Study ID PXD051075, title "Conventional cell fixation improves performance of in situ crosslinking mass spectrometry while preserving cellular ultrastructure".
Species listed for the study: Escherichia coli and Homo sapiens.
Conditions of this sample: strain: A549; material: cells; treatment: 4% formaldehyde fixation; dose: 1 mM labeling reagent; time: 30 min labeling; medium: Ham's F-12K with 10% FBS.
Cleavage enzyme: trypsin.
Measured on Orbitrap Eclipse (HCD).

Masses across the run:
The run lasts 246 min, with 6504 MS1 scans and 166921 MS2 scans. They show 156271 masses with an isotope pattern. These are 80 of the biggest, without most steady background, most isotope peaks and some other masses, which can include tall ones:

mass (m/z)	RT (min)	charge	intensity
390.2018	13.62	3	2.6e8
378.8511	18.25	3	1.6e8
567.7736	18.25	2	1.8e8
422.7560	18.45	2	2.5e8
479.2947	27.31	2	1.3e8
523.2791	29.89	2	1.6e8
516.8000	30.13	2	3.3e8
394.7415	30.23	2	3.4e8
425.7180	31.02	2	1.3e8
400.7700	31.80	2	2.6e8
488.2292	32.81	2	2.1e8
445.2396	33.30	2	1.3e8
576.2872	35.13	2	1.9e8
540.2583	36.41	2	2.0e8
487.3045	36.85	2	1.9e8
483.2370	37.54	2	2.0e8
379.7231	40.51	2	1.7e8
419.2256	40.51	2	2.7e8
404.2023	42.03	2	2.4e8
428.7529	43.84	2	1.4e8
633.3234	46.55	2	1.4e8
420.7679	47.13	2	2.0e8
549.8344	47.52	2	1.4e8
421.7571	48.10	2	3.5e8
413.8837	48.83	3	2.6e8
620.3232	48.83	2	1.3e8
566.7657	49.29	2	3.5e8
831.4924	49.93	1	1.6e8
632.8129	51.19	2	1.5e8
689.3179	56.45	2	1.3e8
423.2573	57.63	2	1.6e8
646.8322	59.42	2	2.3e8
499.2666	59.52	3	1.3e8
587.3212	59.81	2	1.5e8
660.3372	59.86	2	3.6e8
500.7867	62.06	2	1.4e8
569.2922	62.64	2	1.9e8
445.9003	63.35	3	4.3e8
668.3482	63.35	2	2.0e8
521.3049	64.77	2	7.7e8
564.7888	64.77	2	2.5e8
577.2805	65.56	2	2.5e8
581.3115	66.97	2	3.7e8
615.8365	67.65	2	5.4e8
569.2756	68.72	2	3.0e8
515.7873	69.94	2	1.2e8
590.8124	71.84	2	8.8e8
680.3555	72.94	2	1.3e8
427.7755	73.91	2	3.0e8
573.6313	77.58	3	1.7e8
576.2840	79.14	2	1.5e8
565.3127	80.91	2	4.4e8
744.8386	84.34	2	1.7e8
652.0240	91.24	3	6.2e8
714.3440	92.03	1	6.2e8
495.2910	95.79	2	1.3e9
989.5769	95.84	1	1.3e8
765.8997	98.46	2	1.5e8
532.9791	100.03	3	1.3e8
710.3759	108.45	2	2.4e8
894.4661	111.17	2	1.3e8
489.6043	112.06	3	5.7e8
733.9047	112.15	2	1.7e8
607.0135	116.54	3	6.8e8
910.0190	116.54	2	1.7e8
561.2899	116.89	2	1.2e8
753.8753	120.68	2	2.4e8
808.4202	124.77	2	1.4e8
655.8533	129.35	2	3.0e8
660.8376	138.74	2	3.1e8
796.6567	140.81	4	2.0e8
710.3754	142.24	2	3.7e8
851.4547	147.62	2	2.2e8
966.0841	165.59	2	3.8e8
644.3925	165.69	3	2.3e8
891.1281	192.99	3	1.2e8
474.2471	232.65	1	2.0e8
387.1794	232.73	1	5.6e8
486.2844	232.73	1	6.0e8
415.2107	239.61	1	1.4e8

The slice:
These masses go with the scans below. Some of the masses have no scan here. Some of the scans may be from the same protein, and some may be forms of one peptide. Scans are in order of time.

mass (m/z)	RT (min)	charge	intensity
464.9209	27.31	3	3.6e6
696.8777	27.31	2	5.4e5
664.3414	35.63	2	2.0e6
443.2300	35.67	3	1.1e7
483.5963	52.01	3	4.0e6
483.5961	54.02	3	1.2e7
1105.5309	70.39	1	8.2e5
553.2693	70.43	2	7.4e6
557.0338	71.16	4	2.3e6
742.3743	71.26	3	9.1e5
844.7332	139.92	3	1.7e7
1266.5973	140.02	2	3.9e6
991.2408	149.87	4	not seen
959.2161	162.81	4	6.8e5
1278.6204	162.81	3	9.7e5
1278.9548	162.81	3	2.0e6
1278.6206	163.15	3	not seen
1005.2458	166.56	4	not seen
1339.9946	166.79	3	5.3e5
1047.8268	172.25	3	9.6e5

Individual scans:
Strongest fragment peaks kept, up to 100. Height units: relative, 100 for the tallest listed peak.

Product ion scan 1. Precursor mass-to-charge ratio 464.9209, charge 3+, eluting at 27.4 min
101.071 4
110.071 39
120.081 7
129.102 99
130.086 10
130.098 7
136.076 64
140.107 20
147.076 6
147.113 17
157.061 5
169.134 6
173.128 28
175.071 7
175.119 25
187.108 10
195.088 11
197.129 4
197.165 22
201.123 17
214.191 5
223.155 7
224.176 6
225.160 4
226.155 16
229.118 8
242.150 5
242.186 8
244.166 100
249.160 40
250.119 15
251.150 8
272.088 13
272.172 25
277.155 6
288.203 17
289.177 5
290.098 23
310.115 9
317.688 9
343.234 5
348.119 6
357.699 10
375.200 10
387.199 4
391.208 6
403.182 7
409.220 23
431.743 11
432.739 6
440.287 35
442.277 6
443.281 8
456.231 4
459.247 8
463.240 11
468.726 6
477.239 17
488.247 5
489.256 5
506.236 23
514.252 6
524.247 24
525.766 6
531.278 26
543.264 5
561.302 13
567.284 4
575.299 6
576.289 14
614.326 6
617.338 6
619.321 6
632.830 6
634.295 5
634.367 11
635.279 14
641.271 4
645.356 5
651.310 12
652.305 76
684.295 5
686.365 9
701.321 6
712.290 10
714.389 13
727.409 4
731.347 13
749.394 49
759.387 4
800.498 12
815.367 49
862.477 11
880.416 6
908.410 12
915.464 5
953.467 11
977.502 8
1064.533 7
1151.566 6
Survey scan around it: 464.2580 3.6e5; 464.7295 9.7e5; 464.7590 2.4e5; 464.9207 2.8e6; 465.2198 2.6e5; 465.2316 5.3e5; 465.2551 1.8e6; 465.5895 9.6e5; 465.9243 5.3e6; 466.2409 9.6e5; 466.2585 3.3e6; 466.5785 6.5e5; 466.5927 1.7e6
Interpreted peaks:
244.166,y_2
129.102,y_1-H2O
749.394,y_7
110.071,imm H
440.287,y_4
531.278,b_5
290.098,SSD internal
147.113,y_1
477.239,b_9 2+
226.155,y_2-H2O
576.289,y_11 2+
272.088,SSD-H2O internal
953.467,b_9
634.367,y_6
431.743,y_8 2+
862.477,y_8
375.200,y_7 2+
130.086,y_1-NH3
317.688,y_6 2+
310.115,DGH internal
459.247,parent-NH3 3+
242.186,b_2
977.502,y_9
403.182,ISSD internal
1064.533,y_10
575.299,b_11 2+
391.208,GHPV internal
632.830,y_12 2+
514.252,b_5-NH3
468.726,b_9-NH3 2+
525.766,b_10 2+
617.338,y_6-NH3
1151.566,y_11
224.176,b_2-H2O
343.234,y_3
489.256,y_9 2+
289.177,y_5 2+
214.191,a_2
759.387,b_7
567.284,y_11-H2O 2+
225.160,b_2-NH3
Best hit: KISSDLDGHPVPK
Probability correct: 99%
Looks chimeric with: IYQDAYR (2+, m/z 464.73): y_1 175.119, b_2 277.155, y_3 409.220, y_4 524.247, y_5 652.305, y_6 815.367

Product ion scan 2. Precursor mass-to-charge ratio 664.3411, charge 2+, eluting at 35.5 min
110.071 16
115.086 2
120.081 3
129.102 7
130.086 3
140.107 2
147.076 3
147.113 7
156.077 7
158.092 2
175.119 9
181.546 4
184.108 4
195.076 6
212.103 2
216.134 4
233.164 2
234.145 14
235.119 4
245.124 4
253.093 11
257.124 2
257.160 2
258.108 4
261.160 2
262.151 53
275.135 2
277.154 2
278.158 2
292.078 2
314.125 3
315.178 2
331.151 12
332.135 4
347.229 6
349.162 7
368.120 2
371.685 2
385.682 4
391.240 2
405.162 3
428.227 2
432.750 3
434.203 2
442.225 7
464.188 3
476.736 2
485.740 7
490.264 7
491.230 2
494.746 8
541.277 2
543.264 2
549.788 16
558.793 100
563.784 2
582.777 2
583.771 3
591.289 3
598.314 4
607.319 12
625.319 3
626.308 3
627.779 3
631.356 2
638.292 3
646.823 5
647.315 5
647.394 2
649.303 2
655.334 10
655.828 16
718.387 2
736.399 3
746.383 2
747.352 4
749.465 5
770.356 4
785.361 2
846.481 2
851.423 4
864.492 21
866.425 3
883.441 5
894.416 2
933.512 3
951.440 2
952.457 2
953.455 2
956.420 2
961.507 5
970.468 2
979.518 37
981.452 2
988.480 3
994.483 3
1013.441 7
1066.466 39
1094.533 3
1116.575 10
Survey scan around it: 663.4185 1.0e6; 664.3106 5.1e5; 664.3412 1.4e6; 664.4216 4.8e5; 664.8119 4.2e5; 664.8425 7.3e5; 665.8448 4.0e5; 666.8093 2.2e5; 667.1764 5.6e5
Interpreted peaks:
558.793,y_9 2+
979.518,y_8
864.492,y_7
655.828,parent-NH3 2+
549.788,y_9-H2O 2+
110.071,imm H
234.145,y_2
607.319,y_10 2+
331.151,b_3-H2O
253.093,HN(deam) internal
655.334,parent-H2O 2+
1116.575,y_9
129.102,y_1-H2O
349.162,b_3
147.113,y_1
490.264,y_8 2+
347.229,y_3
195.076,b_2-NH3
749.465,y_6
961.507,y_8-H2O
598.314,y_10-H2O 2+
332.135,b_3-NH3
216.134,y_2-H2O
235.119,PH internal
184.108,a_2
130.086,y_1-NH3
591.289,b_10 2+
120.081,imm F
432.750,y_7 2+
1094.533,b_9
464.188,b_4
981.452,b_8
582.777,b_10-NH3 2+
953.455,a_8
368.120,HN(deam)D internal
491.230,b_8 2+
212.103,b_2
846.481,y_7-H2O
Best hit: NPHN(deam)DRFVLSK
Probability correct: 99%

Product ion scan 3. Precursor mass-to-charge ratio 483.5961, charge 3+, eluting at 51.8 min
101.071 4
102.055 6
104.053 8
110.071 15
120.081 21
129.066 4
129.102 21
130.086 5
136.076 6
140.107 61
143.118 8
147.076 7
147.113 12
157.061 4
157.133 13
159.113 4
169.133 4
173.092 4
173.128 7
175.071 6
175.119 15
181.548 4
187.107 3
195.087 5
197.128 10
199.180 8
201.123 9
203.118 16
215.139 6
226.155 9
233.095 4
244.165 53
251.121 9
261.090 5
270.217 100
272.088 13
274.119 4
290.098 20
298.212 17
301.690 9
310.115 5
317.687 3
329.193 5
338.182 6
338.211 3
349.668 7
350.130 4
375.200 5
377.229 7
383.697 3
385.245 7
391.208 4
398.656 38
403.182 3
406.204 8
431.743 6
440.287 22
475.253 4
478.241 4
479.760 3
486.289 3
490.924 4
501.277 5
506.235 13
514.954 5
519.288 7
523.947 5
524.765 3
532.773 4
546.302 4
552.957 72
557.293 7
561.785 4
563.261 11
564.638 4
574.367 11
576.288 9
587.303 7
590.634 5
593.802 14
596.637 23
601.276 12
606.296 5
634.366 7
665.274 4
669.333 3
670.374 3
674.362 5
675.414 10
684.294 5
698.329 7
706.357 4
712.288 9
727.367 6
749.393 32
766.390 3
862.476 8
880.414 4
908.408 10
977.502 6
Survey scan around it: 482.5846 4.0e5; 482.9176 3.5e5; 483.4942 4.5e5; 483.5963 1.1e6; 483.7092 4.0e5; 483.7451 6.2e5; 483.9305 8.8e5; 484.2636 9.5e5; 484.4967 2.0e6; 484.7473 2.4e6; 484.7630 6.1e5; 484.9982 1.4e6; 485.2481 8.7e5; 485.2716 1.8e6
Compared with scan 1, the neutral mass is about 56.03 Da heavier. The peaks in common include scan 1's y_6, y_6 2+, y_7, y_7 2+, y_8, y_8 2+, y_9 and y_11 2+. Moved by the same mass: that scan's b_2 to 298.212, b_5 to 587.303.
Interpreted peaks:
270.217,a_2
244.165,y_2
749.393,y_7
440.287,y_4
129.102,y_1-H2O
290.098,SSD internal
298.212,b_2
110.071,imm H
157.133,a_1
272.088,SSD-H2O internal
147.113,y_1
226.155,y_2-H2O
576.288,y_11 2+
862.476,y_8
634.366,y_6
587.303,b_5
385.245,b_3
977.502,y_9
431.743,y_8 2+
130.086,y_1-NH3
310.115,DGH internal
375.200,y_7 2+
532.773,y_10 2+
391.208,GHPV internal
403.182,ISSD internal
317.687,y_6 2+
Best hit: K(prop)ISSDLDGHPVPK
Probability correct: 90%

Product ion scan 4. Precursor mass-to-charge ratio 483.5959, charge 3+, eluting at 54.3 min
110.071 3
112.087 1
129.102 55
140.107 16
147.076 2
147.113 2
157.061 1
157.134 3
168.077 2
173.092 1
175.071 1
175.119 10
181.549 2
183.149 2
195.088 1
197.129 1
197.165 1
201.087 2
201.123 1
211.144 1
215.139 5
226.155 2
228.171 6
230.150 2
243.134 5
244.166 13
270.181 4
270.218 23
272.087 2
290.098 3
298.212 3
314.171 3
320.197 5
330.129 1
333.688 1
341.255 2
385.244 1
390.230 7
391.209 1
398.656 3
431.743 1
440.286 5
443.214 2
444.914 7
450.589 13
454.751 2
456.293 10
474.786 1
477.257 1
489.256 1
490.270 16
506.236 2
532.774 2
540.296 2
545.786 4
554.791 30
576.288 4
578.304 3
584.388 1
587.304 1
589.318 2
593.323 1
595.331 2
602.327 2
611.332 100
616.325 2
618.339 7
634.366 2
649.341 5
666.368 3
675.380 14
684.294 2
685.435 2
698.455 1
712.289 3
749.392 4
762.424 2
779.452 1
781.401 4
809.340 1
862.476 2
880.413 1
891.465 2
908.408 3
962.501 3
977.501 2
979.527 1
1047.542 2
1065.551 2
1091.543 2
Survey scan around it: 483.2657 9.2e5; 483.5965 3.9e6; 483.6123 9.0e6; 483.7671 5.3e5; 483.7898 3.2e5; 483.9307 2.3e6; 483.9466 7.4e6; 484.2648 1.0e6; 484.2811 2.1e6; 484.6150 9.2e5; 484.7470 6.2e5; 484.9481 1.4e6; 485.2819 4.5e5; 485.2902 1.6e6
Same precursor as scan 3, but 3 min later. Shared peaks include that scan's y_4, y_6, y_7, y_8, y_8 2+, y_9, y_10 2+ and y_11 2+.
Interpreted peaks:
129.102,y_1-H2O
270.218,a_2
244.166,y_2
440.286,y_4
576.288,y_11 2+
749.392,y_7
110.071,imm H
157.134,a_1
298.212,b_2
634.366,y_6
226.155,y_2-H2O
977.501,y_9
147.113,y_1
532.774,y_10 2+
862.476,y_8
489.256,y_9 2+
587.304,b_5
431.743,y_8 2+
385.244,b_3
Best hit: K(prop)ISSDLDGHPVPK
Probability correct: 75%

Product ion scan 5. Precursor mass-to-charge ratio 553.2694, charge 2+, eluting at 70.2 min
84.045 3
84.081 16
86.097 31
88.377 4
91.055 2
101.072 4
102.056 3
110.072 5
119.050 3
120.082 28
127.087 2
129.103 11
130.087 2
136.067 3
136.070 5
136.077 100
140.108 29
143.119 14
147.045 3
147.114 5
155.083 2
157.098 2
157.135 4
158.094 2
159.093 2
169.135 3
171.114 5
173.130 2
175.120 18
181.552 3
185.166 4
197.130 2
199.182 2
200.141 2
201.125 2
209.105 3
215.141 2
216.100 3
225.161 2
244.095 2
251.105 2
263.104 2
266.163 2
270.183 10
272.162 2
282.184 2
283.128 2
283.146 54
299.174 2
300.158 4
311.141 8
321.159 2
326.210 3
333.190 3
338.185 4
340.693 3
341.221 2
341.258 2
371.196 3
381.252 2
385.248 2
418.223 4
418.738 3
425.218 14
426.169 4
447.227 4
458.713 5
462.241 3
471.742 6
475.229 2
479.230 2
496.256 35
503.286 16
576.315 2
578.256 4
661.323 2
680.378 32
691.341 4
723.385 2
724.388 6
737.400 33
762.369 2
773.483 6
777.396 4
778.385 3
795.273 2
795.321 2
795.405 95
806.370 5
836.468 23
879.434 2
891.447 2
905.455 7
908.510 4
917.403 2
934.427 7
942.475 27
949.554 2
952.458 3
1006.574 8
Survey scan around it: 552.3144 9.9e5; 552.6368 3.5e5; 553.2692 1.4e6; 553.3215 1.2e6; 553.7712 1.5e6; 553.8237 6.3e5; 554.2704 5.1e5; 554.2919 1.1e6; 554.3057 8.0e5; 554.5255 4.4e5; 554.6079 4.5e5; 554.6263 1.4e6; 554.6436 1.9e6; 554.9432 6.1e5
Interpreted peaks:
136.077,imm Y
795.405,y_6
283.146,a_2
496.256,y_4
680.378,y_5
120.082,imm F
942.475,y_7
175.120,y_1
425.218,y_3
311.141,b_2
471.742,y_7 2+
338.185,y_2
447.227,FDK(prop) internal
777.396,y_6-H2O
300.158,DK(prop) internal
426.169,b_3
371.196,DK(prop)A internal
340.693,y_5 2+
778.385,y_6-NH3
272.162,DK(prop)-CO internal
263.104,FD internal
251.105,SY internal
158.094,y_1-NH3
479.230,y_4-NH3
321.159,y_2-NH3
Best hit: YFDK(prop)ASYR
Probability correct: 90%

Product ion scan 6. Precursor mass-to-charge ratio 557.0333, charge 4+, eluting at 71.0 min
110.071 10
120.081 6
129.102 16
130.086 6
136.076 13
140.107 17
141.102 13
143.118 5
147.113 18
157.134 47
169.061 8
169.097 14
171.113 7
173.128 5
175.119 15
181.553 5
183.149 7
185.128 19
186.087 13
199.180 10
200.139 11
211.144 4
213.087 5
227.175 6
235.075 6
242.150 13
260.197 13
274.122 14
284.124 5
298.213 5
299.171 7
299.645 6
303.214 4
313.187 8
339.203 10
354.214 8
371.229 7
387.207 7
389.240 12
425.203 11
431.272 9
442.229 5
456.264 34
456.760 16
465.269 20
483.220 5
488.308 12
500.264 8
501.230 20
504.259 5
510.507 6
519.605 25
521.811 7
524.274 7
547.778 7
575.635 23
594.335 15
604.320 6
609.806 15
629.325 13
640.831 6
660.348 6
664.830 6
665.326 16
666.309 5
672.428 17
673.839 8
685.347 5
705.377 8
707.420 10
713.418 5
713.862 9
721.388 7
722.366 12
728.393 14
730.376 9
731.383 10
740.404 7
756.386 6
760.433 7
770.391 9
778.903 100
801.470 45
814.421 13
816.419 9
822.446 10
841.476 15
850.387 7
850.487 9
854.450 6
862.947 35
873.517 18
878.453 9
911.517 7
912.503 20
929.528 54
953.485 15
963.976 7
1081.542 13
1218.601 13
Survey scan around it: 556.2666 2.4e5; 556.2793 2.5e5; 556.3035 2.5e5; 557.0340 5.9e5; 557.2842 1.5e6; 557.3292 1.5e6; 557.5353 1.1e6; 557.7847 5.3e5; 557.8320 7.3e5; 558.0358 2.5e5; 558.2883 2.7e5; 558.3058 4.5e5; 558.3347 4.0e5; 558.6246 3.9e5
Interpreted peaks:
778.903,y_12 2+
862.947,y_14 2+
519.605,y_12 3+
575.635,y_14 3+
501.230,b_5
665.326,y_10-NH3 2+
609.806,y_9 2+
953.485,y_7
175.119,y_1
594.335,y_4
1218.601,y_9
1081.542,y_8
136.076,imm Y
814.421,y_13 2+
707.420,y_5
110.071,imm H
339.203,PLQ internal
822.446,y_6
770.391,y_12-NH3 2+
730.376,y_11 2+
431.272,y_3
354.214,y_5 2+
673.839,y_10 2+
963.976,y_16 2+
171.113,b_2
299.171,b_3
664.830,y_10-H2O 2+
604.320,PLQHQ internal
483.220,b_5-H2O
143.118,a_2
284.124,DPA internal
303.214,y_2
Best hit: LGQSDPAPLQHQMDIYQKR
Probability correct: 99%

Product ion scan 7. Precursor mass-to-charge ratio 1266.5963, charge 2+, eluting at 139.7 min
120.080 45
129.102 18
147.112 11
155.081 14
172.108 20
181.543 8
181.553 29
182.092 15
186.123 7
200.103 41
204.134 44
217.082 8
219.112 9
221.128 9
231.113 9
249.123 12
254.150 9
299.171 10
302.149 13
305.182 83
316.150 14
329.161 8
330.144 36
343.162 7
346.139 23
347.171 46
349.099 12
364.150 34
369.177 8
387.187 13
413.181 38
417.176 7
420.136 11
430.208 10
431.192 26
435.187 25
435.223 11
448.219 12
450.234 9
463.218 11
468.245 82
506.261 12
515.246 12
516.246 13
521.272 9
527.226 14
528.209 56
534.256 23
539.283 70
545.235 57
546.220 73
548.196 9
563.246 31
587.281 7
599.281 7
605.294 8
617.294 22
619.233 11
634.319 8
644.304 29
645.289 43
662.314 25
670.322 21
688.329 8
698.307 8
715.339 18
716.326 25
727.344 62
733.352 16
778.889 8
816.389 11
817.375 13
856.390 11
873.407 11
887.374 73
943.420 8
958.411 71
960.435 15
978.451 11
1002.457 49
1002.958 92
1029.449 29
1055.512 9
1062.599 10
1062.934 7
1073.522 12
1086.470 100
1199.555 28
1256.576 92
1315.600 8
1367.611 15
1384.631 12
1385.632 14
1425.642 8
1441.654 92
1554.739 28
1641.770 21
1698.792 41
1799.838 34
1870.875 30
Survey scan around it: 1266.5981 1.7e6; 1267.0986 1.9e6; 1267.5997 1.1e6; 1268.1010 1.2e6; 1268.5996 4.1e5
Interpreted peaks:
1086.470,y_11
1256.576,y_13
1441.654,y_15
305.182,y_3
468.245,y_4
887.374,y_8
546.220,b_5-NH3
958.411,y_9
539.283,y_5
727.344,y_7
545.235,b_5-H2O
347.171,b_3
120.080,imm F
204.134,y_2
645.289,b_6-NH3
200.103,b_2
1698.792,y_18
330.144,b_3-NH3
1799.838,y_19
364.150,FTD internal
563.246,b_5
1870.875,y_20
1029.449,y_10
644.304,b_6-H2O
1554.739,y_16
1199.555,y_12
431.192,b_4-NH3
716.326,b_7-NH3
662.314,b_6
435.187,AFTD internal
346.139,FTD-H2O internal
1641.770,y_17
670.322,y_6
172.108,a_2
129.102,y_1-H2O
715.339,b_7-H2O
733.352,b_7
960.435,b_10-H2O
1367.611,y_14-NH3
182.092,b_2-H2O
316.150,TDV internal
1385.632,y_14 isotope
387.187,TDVA internal
817.375,b_8-NH3
249.123,FT internal
349.099,C(cam)GM internal
1073.522,b_11-H2O
448.219,b_4
1384.631,y_14
147.112,y_1
420.136,AC(cam)GM internal
816.389,b_8-H2O
873.407,b_9-H2O
978.451,b_10
463.218,FTDV internal
430.208,b_4-H2O
299.171,LGQ internal
450.234,y_4-H2O
221.128,FT-CO internal
219.112,AF internal
231.113,FT-H2O internal
521.272,y_5-H2O
329.161,b_3-H2O
634.319,a_6
217.082,TD internal
186.123,y_2-H2O
Best hit: QAFTDVATGSLGQGLGAAC(cam)GMAYTGK
Probability correct: 99%

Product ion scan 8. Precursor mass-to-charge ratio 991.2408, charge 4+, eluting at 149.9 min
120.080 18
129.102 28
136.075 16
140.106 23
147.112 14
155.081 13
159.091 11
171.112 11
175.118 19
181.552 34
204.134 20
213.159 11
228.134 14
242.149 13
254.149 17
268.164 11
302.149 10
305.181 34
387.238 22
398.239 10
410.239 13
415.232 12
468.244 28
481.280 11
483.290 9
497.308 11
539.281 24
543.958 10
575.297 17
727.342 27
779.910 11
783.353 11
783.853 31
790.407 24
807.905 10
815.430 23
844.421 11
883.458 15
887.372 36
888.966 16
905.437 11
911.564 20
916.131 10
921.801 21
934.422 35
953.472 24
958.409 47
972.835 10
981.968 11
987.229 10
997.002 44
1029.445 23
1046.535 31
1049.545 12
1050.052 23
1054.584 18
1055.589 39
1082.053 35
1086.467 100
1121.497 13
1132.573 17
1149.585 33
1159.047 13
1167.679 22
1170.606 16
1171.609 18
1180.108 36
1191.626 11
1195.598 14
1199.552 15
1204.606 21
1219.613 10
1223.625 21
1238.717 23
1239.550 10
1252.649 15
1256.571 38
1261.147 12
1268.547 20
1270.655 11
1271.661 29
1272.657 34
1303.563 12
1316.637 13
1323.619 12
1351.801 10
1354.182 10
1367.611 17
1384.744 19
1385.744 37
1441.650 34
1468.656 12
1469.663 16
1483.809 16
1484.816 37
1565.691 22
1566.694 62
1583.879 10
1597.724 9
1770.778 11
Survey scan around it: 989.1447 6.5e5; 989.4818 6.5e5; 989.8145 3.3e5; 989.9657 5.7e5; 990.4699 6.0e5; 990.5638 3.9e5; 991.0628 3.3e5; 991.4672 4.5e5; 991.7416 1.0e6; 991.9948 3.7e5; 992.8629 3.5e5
Relative to scan 7, the neutral mass is about 1429.76 Da heavier. The peaks in common include scan 7's y_7, y_8, y_9, y_10, y_11, y_12, y_13 and y_15.
Interpreted peaks:
1086.467,y_11
958.409,y_9
997.002,b_18 2+
1256.571,y_13
887.372,y_8
1082.053,b_20 2+
1441.650,y_15
305.181,y_3
1149.585,b_11
1046.535,b_19 2+
468.244,y_4
129.102,y_1-H2O
727.342,y_7
539.281,y_5
953.472,b_9
1029.445,y_10
815.430,b_15 2+
1204.606,b_23 2+
921.801,b_27 3+
204.134,y_2
120.080,imm F
1367.611,y_14-NH3
575.297,b_11 2+
1132.573,b_21 2+
888.966,b_16 2+
136.075,imm Y
1199.552,y_12
228.134,GLG internal
147.112,y_1
1195.598,b_23-H2O 2+
242.149,LGA internal
410.239,PK(prop)Q internal
1261.147,b_24 2+
779.910,b_14 2+
171.112,VA internal
543.958,b_15 3+
398.239,b_4-H2O
1239.550,y_13-NH3
Best hit: KISSDLDGHPVPK(prop)QAFTDVATGSLGQGLGAAC(cam)GMAYTGK
Probability correct: 85%

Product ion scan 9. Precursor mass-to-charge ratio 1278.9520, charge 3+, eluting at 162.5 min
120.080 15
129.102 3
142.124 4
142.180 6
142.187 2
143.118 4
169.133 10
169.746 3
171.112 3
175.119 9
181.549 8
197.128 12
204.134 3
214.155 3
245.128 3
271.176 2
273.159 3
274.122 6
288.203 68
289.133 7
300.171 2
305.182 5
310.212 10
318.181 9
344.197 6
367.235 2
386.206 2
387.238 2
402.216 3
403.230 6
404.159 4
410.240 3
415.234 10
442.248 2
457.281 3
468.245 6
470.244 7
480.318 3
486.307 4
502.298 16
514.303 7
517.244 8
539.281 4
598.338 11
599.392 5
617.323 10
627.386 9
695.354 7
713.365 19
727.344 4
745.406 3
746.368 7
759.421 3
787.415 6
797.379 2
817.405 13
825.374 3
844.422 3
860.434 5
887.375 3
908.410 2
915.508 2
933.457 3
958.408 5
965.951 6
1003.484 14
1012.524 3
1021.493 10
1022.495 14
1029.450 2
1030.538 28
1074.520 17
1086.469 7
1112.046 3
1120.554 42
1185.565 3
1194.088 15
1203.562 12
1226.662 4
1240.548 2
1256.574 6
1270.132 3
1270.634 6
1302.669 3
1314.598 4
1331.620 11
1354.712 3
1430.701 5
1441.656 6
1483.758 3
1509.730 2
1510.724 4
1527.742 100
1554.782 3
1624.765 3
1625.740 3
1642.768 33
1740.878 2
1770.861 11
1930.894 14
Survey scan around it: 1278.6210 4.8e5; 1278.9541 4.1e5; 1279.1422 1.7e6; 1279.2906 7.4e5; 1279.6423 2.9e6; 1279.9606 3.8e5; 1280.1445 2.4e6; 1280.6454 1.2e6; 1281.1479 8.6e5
Interpreted peaks:
120.080,imm F
1003.484,b_10-H2O
1021.493,b_10
1086.469,y_11
1441.656,y_15
1256.574,y_13
468.245,y_4
305.182,y_3
1430.701,b_29-NH3 2+
958.408,y_9
727.344,y_7
539.281,y_5
129.102,y_1-H2O
887.375,y_8
825.374,b_8
933.457,b_17 2+
204.134,y_2
797.379,a_8
1029.450,y_10
Best hit: ISSDLDGHPVPK(cam)QAFTDVATGSLGQGLGAAC(cam)GMAYTGK
Probability correct: 30%

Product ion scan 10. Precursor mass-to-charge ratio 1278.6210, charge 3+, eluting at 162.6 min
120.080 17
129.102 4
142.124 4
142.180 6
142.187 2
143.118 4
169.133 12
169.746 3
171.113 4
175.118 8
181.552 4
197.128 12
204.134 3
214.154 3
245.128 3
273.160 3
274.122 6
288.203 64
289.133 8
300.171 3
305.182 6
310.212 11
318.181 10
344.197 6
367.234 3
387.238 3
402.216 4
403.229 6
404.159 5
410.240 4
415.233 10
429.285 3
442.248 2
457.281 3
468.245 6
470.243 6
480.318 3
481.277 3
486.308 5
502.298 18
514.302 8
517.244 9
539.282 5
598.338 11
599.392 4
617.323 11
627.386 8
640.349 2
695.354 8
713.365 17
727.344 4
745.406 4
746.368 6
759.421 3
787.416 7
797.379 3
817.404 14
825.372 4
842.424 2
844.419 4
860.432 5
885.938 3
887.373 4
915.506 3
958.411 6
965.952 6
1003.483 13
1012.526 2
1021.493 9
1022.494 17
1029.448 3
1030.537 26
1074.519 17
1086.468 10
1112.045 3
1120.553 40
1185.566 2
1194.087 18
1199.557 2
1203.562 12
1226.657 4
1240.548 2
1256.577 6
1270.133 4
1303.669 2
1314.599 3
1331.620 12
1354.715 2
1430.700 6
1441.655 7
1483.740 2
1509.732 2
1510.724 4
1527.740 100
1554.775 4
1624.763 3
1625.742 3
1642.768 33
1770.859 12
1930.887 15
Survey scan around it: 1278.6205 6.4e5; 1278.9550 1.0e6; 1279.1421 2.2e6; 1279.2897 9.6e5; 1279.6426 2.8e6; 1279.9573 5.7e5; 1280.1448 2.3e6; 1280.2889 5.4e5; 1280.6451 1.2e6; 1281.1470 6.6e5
Interpreted peaks:
120.080,imm F
1003.483,b_10-H2O
1086.468,y_11
1021.493,b_10
1441.655,y_15
305.182,y_3
1256.577,y_13
468.245,y_4
958.411,y_9
539.282,y_5
887.373,y_8
727.344,y_7
825.372,b_8
129.102,y_1-H2O
204.134,y_2
1029.448,y_10
797.379,a_8
1483.740,b_14-H2O
1199.557,y_12
Best hit: ISSDLDGHPVPK(prop)QAFTDVATGSLGQGLGAAC(cam)GMAYTGK
Probability correct: 35%

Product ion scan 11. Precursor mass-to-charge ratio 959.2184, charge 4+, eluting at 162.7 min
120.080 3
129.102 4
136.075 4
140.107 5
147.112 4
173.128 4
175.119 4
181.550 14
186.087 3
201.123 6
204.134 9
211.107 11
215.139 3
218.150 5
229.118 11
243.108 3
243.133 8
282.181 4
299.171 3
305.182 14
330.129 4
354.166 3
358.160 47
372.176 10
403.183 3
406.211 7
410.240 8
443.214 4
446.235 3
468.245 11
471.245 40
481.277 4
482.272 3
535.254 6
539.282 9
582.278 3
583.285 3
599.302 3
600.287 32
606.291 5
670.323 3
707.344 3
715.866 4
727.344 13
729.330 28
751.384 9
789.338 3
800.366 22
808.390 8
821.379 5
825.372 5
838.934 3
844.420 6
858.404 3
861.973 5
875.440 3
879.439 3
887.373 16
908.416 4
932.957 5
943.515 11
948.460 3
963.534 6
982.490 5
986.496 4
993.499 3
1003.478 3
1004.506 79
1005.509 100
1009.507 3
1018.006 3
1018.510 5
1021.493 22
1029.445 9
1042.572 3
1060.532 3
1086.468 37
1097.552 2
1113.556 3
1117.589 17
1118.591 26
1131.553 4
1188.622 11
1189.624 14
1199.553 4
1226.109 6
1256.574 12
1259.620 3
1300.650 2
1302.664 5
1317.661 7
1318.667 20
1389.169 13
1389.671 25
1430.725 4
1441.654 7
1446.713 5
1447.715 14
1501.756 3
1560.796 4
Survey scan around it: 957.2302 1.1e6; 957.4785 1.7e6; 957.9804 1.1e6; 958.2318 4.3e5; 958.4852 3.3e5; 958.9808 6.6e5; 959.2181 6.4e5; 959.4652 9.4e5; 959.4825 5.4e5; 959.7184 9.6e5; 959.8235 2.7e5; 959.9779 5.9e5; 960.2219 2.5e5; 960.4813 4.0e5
Relative to scan 8, the neutral mass is about 128.09 Da lighter. Recurring here: scan 8's y_5, y_7, y_8, y_10, y_11, y_12, y_13 and y_15. Moved by the same mass, divided by the ion's charge: that scan's b_9 to 825.372 (b_8 here), b_11 to 1021.493 (b_10 here), b_14 2+ to 715.866 (b_13 2+ here), b_15 2+ to 751.384 (b_14 2+ here), b_18 2+ to 932.957 (b_17 2+ here).
Interpreted peaks:
1086.468,y_11
1021.493,b_10
887.373,y_8
305.182,y_3
1447.715,y_29-H2O 2+
727.344,y_7
1256.574,y_13
468.245,y_4
539.282,y_5
751.384,b_14 2+
204.134,y_2
1029.445,y_10
410.240,PK(prop)Q internal
1441.654,y_15
201.123,b_2
932.957,b_17 2+
825.372,b_8
1018.510,b_19 2+ isotope
982.490,b_18 2+
1302.664,b_12
481.277,PK(prop)QA internal
147.112,y_1
129.102,y_1-H2O
173.128,a_2
1131.553,b_22-H2O 2+
136.075,imm Y
715.866,b_13 2+
1199.553,y_12
1430.725,b_13
243.108,GQG internal
670.323,y_6
299.171,LGQ internal
993.499,a_10
1501.756,b_14
120.080,imm F
1018.006,b_19 2+
1003.478,b_10-H2O
875.440,b_16 2+
403.183,b_4
Best hit: ISSDLDGHPVPK(prop)QAFTDVATGSLGQGLGAAC(cam)GMAYTGK
Probability correct: 90%

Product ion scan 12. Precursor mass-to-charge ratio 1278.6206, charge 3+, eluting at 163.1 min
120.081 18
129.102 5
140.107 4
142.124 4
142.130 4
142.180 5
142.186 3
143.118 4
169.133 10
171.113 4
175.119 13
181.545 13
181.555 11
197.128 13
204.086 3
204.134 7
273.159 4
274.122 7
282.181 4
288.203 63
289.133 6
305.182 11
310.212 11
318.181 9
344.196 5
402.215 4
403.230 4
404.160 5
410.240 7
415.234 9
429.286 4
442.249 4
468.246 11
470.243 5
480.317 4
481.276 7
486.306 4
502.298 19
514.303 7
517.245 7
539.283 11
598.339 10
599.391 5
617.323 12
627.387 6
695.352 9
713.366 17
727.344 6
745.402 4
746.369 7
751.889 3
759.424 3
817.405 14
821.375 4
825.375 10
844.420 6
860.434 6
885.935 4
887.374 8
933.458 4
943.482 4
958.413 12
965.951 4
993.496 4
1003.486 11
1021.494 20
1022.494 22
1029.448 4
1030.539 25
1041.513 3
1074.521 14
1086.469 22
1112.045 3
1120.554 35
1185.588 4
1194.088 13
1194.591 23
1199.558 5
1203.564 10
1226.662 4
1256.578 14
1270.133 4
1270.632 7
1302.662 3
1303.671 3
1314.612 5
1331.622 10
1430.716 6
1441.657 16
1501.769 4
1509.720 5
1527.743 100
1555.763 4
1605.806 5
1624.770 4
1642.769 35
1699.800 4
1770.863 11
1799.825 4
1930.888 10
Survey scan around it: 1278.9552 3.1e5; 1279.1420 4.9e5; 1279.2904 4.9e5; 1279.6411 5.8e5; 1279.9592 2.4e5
Same neutral mass as scan 11, in a different charge state and at about the same time. The peaks in common include scan 11's y_5, y_7, y_8, y_10, y_11, y_12, y_13 and y_15.
Interpreted peaks:
1022.494,b_10 isotope
1086.469,y_11
1021.494,b_10
120.081,imm F
1441.657,y_15
1256.578,y_13
958.413,y_9
468.246,y_4
305.182,y_3
539.283,y_5
1003.486,b_10-H2O
825.375,b_8
887.374,y_8
410.240,PK(prop)Q internal
481.276,PK(prop)QA internal
204.134,y_2
727.344,y_7
1430.716,b_13
1199.558,y_12
129.102,y_1-H2O
1501.769,b_14
1799.825,y_19
993.496,a_10
1029.448,y_10
1303.671,b_12 isotope
1302.662,b_12
Best hit: ISSDLDGHPVPK(prop)QAFTDVATGSLGQGLGAAC(cam)GMAYTGK
Probability correct: 90%

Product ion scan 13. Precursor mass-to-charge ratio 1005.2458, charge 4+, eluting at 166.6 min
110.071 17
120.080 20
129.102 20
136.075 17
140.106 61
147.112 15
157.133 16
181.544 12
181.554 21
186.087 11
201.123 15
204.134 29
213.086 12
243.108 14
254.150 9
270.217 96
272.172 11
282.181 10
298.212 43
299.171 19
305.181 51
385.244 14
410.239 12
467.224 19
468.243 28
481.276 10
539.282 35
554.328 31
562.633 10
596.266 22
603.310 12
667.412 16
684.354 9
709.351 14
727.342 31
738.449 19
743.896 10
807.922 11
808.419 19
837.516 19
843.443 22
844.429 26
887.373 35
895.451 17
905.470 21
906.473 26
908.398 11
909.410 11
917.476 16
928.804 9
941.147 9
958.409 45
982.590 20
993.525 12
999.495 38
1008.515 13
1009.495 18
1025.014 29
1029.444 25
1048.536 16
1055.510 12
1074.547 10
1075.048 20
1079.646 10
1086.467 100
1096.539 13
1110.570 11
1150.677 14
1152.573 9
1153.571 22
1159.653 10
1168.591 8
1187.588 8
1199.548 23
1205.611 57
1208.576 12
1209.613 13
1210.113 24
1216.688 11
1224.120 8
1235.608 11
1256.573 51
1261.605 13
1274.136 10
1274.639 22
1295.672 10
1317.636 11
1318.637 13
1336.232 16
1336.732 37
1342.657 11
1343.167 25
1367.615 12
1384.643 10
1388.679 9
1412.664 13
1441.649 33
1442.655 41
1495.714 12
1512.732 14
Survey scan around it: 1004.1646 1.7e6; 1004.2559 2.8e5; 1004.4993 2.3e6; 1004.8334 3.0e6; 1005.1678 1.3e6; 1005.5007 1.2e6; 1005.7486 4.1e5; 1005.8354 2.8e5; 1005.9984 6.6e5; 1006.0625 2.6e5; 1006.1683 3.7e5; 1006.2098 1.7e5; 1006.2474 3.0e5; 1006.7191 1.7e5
Against scan 8, the neutral mass is about 56.02 Da heavier. Recurring here: that scan's y_7, y_8, y_9, y_10, y_11, y_12, y_13 and y_15. Moved by the same mass, divided by the ion's charge: that scan's b_9 to 1009.495, b_11 to 1205.611, b_11 2+ to 603.310, b_14 2+ to 807.922, b_15 2+ to 843.443.
Interpreted peaks:
1086.467,y_11
270.217,a_2
1205.611,b_11
1256.573,y_13
305.181,y_3
958.409,y_9
298.212,b_2
1442.655,y_15 isotope
887.373,y_8
539.282,y_5
1441.649,y_15
727.342,y_7
204.134,y_2
1025.014,b_18 2+
468.243,y_4
1029.444,y_10
1199.548,y_12
843.443,b_15 2+
1075.048,b_19 2+ isotope
120.080,imm F
129.102,y_1-H2O
808.419,b_14 2+ isotope
299.171,LGQ internal
1009.495,b_9
110.071,imm H
136.075,imm Y
157.133,a_1
201.123,IS internal
147.112,y_1
385.244,b_3
243.108,GQG internal
603.310,b_11 2+
410.239,PK(prop)Q internal
1367.615,y_14-NH3
186.087,GQ internal
807.922,b_14 2+
743.896,b_13 2+
282.181,PK(prop) internal
481.276,PK(prop)QA internal
1074.547,b_19 2+
1384.643,y_14
562.633,b_15 3+
Best hit: K(prop)ISSDLDGHPVPK(prop)QAFTDVATGSLGQGLGAAC(cam)GMAYTGK
Probability correct: 85%

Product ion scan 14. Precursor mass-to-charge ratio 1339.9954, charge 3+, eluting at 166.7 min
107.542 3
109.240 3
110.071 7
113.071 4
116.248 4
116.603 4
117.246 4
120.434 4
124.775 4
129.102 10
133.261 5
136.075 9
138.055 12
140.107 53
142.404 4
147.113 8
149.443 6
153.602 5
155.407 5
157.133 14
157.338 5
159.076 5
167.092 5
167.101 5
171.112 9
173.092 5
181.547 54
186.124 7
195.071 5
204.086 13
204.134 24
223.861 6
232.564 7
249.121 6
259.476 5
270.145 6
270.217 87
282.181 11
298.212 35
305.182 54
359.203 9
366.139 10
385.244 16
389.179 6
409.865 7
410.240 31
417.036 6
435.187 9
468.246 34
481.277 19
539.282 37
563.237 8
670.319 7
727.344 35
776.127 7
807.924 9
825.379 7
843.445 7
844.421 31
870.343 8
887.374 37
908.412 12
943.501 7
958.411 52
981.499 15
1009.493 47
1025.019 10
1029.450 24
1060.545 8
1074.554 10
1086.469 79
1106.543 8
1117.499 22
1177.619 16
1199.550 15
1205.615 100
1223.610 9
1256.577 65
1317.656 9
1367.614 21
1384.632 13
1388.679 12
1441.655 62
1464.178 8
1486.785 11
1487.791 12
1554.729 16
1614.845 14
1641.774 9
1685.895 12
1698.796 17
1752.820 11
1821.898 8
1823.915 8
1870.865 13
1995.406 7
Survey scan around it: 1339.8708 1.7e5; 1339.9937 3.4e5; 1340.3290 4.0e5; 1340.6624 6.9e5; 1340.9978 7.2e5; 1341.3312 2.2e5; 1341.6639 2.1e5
Same neutral mass as scan 13, in a different charge state and at about the same time. Recurring here: scan 13's y_8, y_9, y_10, y_11, y_12, y_13, y_14 and y_15.
Interpreted peaks:
1205.615,b_11
270.217,a_2
1086.469,y_11
1256.577,y_13
1441.655,y_15
305.182,y_3
958.411,y_9
1009.493,b_9
887.374,y_8
539.282,y_5
727.344,y_7
298.212,b_2
468.246,y_4
410.240,PK(prop)Q internal
1029.450,y_10
204.134,y_2
1367.614,y_14-NH3
481.277,PK(prop)QA internal
1698.796,y_18
1554.729,y_16
1177.619,a_11
385.244,b_3
981.499,a_9
1199.550,y_12
157.133,a_1
1614.845,b_14
1384.632,y_14
1870.865,y_20
1685.895,b_15
1487.791,b_13 isotope
282.181,PK(prop) internal
1486.785,b_13
129.102,y_1-H2O
1025.019,b_18 2+
1074.554,b_19 2+
1641.774,y_17
1317.656,b_25 2+
1223.610,b_23-H2O 2+
807.924,b_14 2+
435.187,y_8-H2O 2+
136.075,imm Y
171.112,VA internal
870.343,y_8-NH3
147.113,y_1
1106.543,b_10
670.319,y_6
843.445,b_15 2+
110.071,imm H
186.124,y_2-H2O
270.145,y_5 2+
249.121,FT internal
159.076,TG internal
173.092,AT internal
Best hit: K(prop)ISSDLDGHPVPK(prop)QAFTDVATGSLGQGLGAAC(cam)GMAYTGK
Probability correct: 85%

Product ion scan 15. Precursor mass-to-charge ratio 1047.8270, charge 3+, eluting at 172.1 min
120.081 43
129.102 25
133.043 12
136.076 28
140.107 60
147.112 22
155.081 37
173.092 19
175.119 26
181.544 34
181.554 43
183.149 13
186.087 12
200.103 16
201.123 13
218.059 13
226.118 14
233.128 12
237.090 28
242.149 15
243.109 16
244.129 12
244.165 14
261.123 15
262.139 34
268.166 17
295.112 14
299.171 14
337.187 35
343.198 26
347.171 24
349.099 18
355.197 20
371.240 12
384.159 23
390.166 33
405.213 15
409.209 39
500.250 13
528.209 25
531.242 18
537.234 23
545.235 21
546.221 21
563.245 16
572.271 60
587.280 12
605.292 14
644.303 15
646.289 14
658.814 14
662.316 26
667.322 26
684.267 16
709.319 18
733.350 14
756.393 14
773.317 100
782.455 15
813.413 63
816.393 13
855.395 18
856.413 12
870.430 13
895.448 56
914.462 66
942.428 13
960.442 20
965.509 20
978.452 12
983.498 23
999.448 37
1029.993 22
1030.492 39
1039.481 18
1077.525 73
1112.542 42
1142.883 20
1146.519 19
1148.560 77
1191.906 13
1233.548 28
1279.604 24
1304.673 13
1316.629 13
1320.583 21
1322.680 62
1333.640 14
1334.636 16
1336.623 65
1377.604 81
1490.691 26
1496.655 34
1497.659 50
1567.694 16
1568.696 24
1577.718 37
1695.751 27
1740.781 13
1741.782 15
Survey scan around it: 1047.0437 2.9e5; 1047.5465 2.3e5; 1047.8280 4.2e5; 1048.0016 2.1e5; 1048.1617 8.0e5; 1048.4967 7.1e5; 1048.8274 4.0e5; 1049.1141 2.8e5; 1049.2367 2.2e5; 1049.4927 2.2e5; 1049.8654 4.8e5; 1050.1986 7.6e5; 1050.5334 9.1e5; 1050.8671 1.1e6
Against scan 7, this peptide measures about 609.28 Da heavier. Shared peaks include scan 7's b_2, b_3, b_5, b_6, b_7, b_10 and y_1. Moved by the same mass: that scan's y_2 to 813.413 (y_6 here), y_3 to 914.462 (y_7 here), y_4 to 1077.525 (y_8 here), y_6 to 1279.604 (y_10 here), y_7 to 1336.623 (y_11 here).
Interpreted peaks:
1148.560,b_12
1077.525,y_8
914.462,y_7
1336.623,y_11
813.413,y_6
572.271,y_4
1497.659,y_12 isotope
120.081,imm F
409.209,y_3
1496.655,y_12
262.139,y_2
136.076,imm Y
1695.751,y_15
662.316,b_6
343.198,TGK(prop) internal
129.102,y_1-H2O
1279.604,y_10
347.171,b_3
1568.696,y_13 isotope
147.112,y_1
545.235,b_5-H2O
546.221,b_5-NH3
960.442,b_10-H2O
349.099,C(cam)GM internal
1567.694,y_13
1334.636,b_14 isotope
200.103,b_2
243.109,GQG internal
563.245,b_5
644.303,b_6-H2O
405.213,GK(prop)Y internal
242.149,LGA internal
733.350,b_7
756.393,y_5
1333.640,b_14
299.171,LGQ internal
816.393,b_8-H2O
133.043,imm C(cam)
978.452,b_10
244.129,y_2-H2O
Best hit: QAFTDVATGSLGQGLGAAC(cam)GMAYTGK(prop)YFDK
Probability correct: 90%

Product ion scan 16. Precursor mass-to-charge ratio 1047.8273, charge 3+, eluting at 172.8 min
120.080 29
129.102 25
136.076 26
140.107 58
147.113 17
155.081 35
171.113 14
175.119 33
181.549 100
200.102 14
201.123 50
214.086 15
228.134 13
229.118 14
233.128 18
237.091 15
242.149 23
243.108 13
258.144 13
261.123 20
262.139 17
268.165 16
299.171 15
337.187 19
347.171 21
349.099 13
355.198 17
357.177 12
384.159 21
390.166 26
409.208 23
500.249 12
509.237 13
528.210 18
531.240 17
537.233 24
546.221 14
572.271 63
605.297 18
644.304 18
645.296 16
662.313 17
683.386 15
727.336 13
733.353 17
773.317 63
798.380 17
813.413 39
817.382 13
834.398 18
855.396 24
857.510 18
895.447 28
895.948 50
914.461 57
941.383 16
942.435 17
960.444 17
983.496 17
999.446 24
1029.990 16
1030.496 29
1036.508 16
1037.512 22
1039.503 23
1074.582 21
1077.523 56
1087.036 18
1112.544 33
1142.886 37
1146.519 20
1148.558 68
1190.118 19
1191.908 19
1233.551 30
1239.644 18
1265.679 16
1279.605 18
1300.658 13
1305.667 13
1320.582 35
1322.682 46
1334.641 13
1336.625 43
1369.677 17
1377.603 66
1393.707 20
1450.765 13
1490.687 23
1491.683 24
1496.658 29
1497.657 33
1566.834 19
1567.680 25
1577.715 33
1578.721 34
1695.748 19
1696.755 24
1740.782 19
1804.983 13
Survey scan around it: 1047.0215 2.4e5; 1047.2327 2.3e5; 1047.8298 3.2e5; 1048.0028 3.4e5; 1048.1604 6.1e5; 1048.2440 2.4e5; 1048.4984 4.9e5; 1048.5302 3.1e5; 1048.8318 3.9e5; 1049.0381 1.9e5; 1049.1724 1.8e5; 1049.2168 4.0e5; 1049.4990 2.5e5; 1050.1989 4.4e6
The same precursor as scan 15. Recurring here: that scan's y_6, y_7, y_8, y_10, y_11, y_12, y_13 and y_15.
Interpreted peaks:
1148.558,b_12
572.271,y_4
914.461,y_7
1077.523,y_8
1336.625,y_11
813.413,y_6
1497.657,y_12 isotope
120.080,imm F
1496.658,y_12
136.076,imm Y
129.102,y_1-H2O
1567.680,y_13
1696.755,y_15 isotope
409.208,y_3
242.149,LGA internal
347.171,b_3
1695.748,y_15
834.398,b_8
1279.605,y_10
644.304,b_6-H2O
262.139,y_2
662.313,b_6
960.444,b_10-H2O
733.353,b_7
147.113,y_1
299.171,LGQ internal
200.102,b_2
546.221,b_5-NH3
243.108,GQG internal
228.134,GLG internal
258.144,GSL internal
349.099,C(cam)GM internal
Best hit: QAFTDVATGSLGQGLGAAC(cam)GMAYTGK(prop)YFDK
Probability correct: 90%

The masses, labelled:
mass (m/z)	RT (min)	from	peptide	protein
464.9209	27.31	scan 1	KISSDLDGHPVPK	TKT
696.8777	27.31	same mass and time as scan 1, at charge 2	KISSDLDGHPVPK	TKT
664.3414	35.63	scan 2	NPHN(deam)DRFVLSK	TKT
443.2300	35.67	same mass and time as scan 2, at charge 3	NPHN(deam)DRFVLSK	TKT
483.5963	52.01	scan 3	K(prop)ISSDLDGHPVPK	TKT
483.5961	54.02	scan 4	K(prop)ISSDLDGHPVPK (uncertain)	TKT, if the peptide is right
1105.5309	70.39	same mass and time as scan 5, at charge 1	YFDK(prop)ASYR	TKT
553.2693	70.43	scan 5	YFDK(prop)ASYR	TKT
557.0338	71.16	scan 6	LGQSDPAPLQHQMDIYQKR	TKT
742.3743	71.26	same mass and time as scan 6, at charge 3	LGQSDPAPLQHQMDIYQKR	TKT
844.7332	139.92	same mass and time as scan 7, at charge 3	QAFTDVATGSLGQGLGAAC(cam)GMAYTGK	TKT
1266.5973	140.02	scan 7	QAFTDVATGSLGQGLGAAC(cam)GMAYTGK	TKT
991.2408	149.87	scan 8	KISSDLDGHPVPK(prop)QAFTDVATGSLGQGLGAAC(cam)GMAYTGK	TKT
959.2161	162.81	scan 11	ISSDLDGHPVPK(prop)QAFTDVATGSLGQGLGAAC(cam)GMAYTGK	TKT
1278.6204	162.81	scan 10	ISSDLDGHPVPK(prop)QAFTDVATGSLGQGLGAAC(cam)GMAYTGK (only a guess)	TKT, if the peptide is right
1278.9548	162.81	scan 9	ISSDLDGHPVPK(cam)QAFTDVATGSLGQGLGAAC(cam)GMAYTGK (only a guess)	TKT, if the peptide is right
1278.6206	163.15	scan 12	ISSDLDGHPVPK(prop)QAFTDVATGSLGQGLGAAC(cam)GMAYTGK	TKT
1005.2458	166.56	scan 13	K(prop)ISSDLDGHPVPK(prop)QAFTDVATGSLGQGLGAAC(cam)GMAYTGK	TKT
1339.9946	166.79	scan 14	K(prop)ISSDLDGHPVPK(prop)QAFTDVATGSLGQGLGAAC(cam)GMAYTGK	TKT
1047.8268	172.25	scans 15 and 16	QAFTDVATGSLGQGLGAAC(cam)GMAYTGK(prop)YFDK	TKT

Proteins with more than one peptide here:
- Scans 1, 2, 3, 5, 6, 7, 8, 11, 12, 13, 14, 15 and 16: 8 peptides of Transketolase (TKT, P29401). These scans cover residues 65-75, 102-148 and 187-205 of its 623 residues. Scans 4, 9 and 10 may belong here too.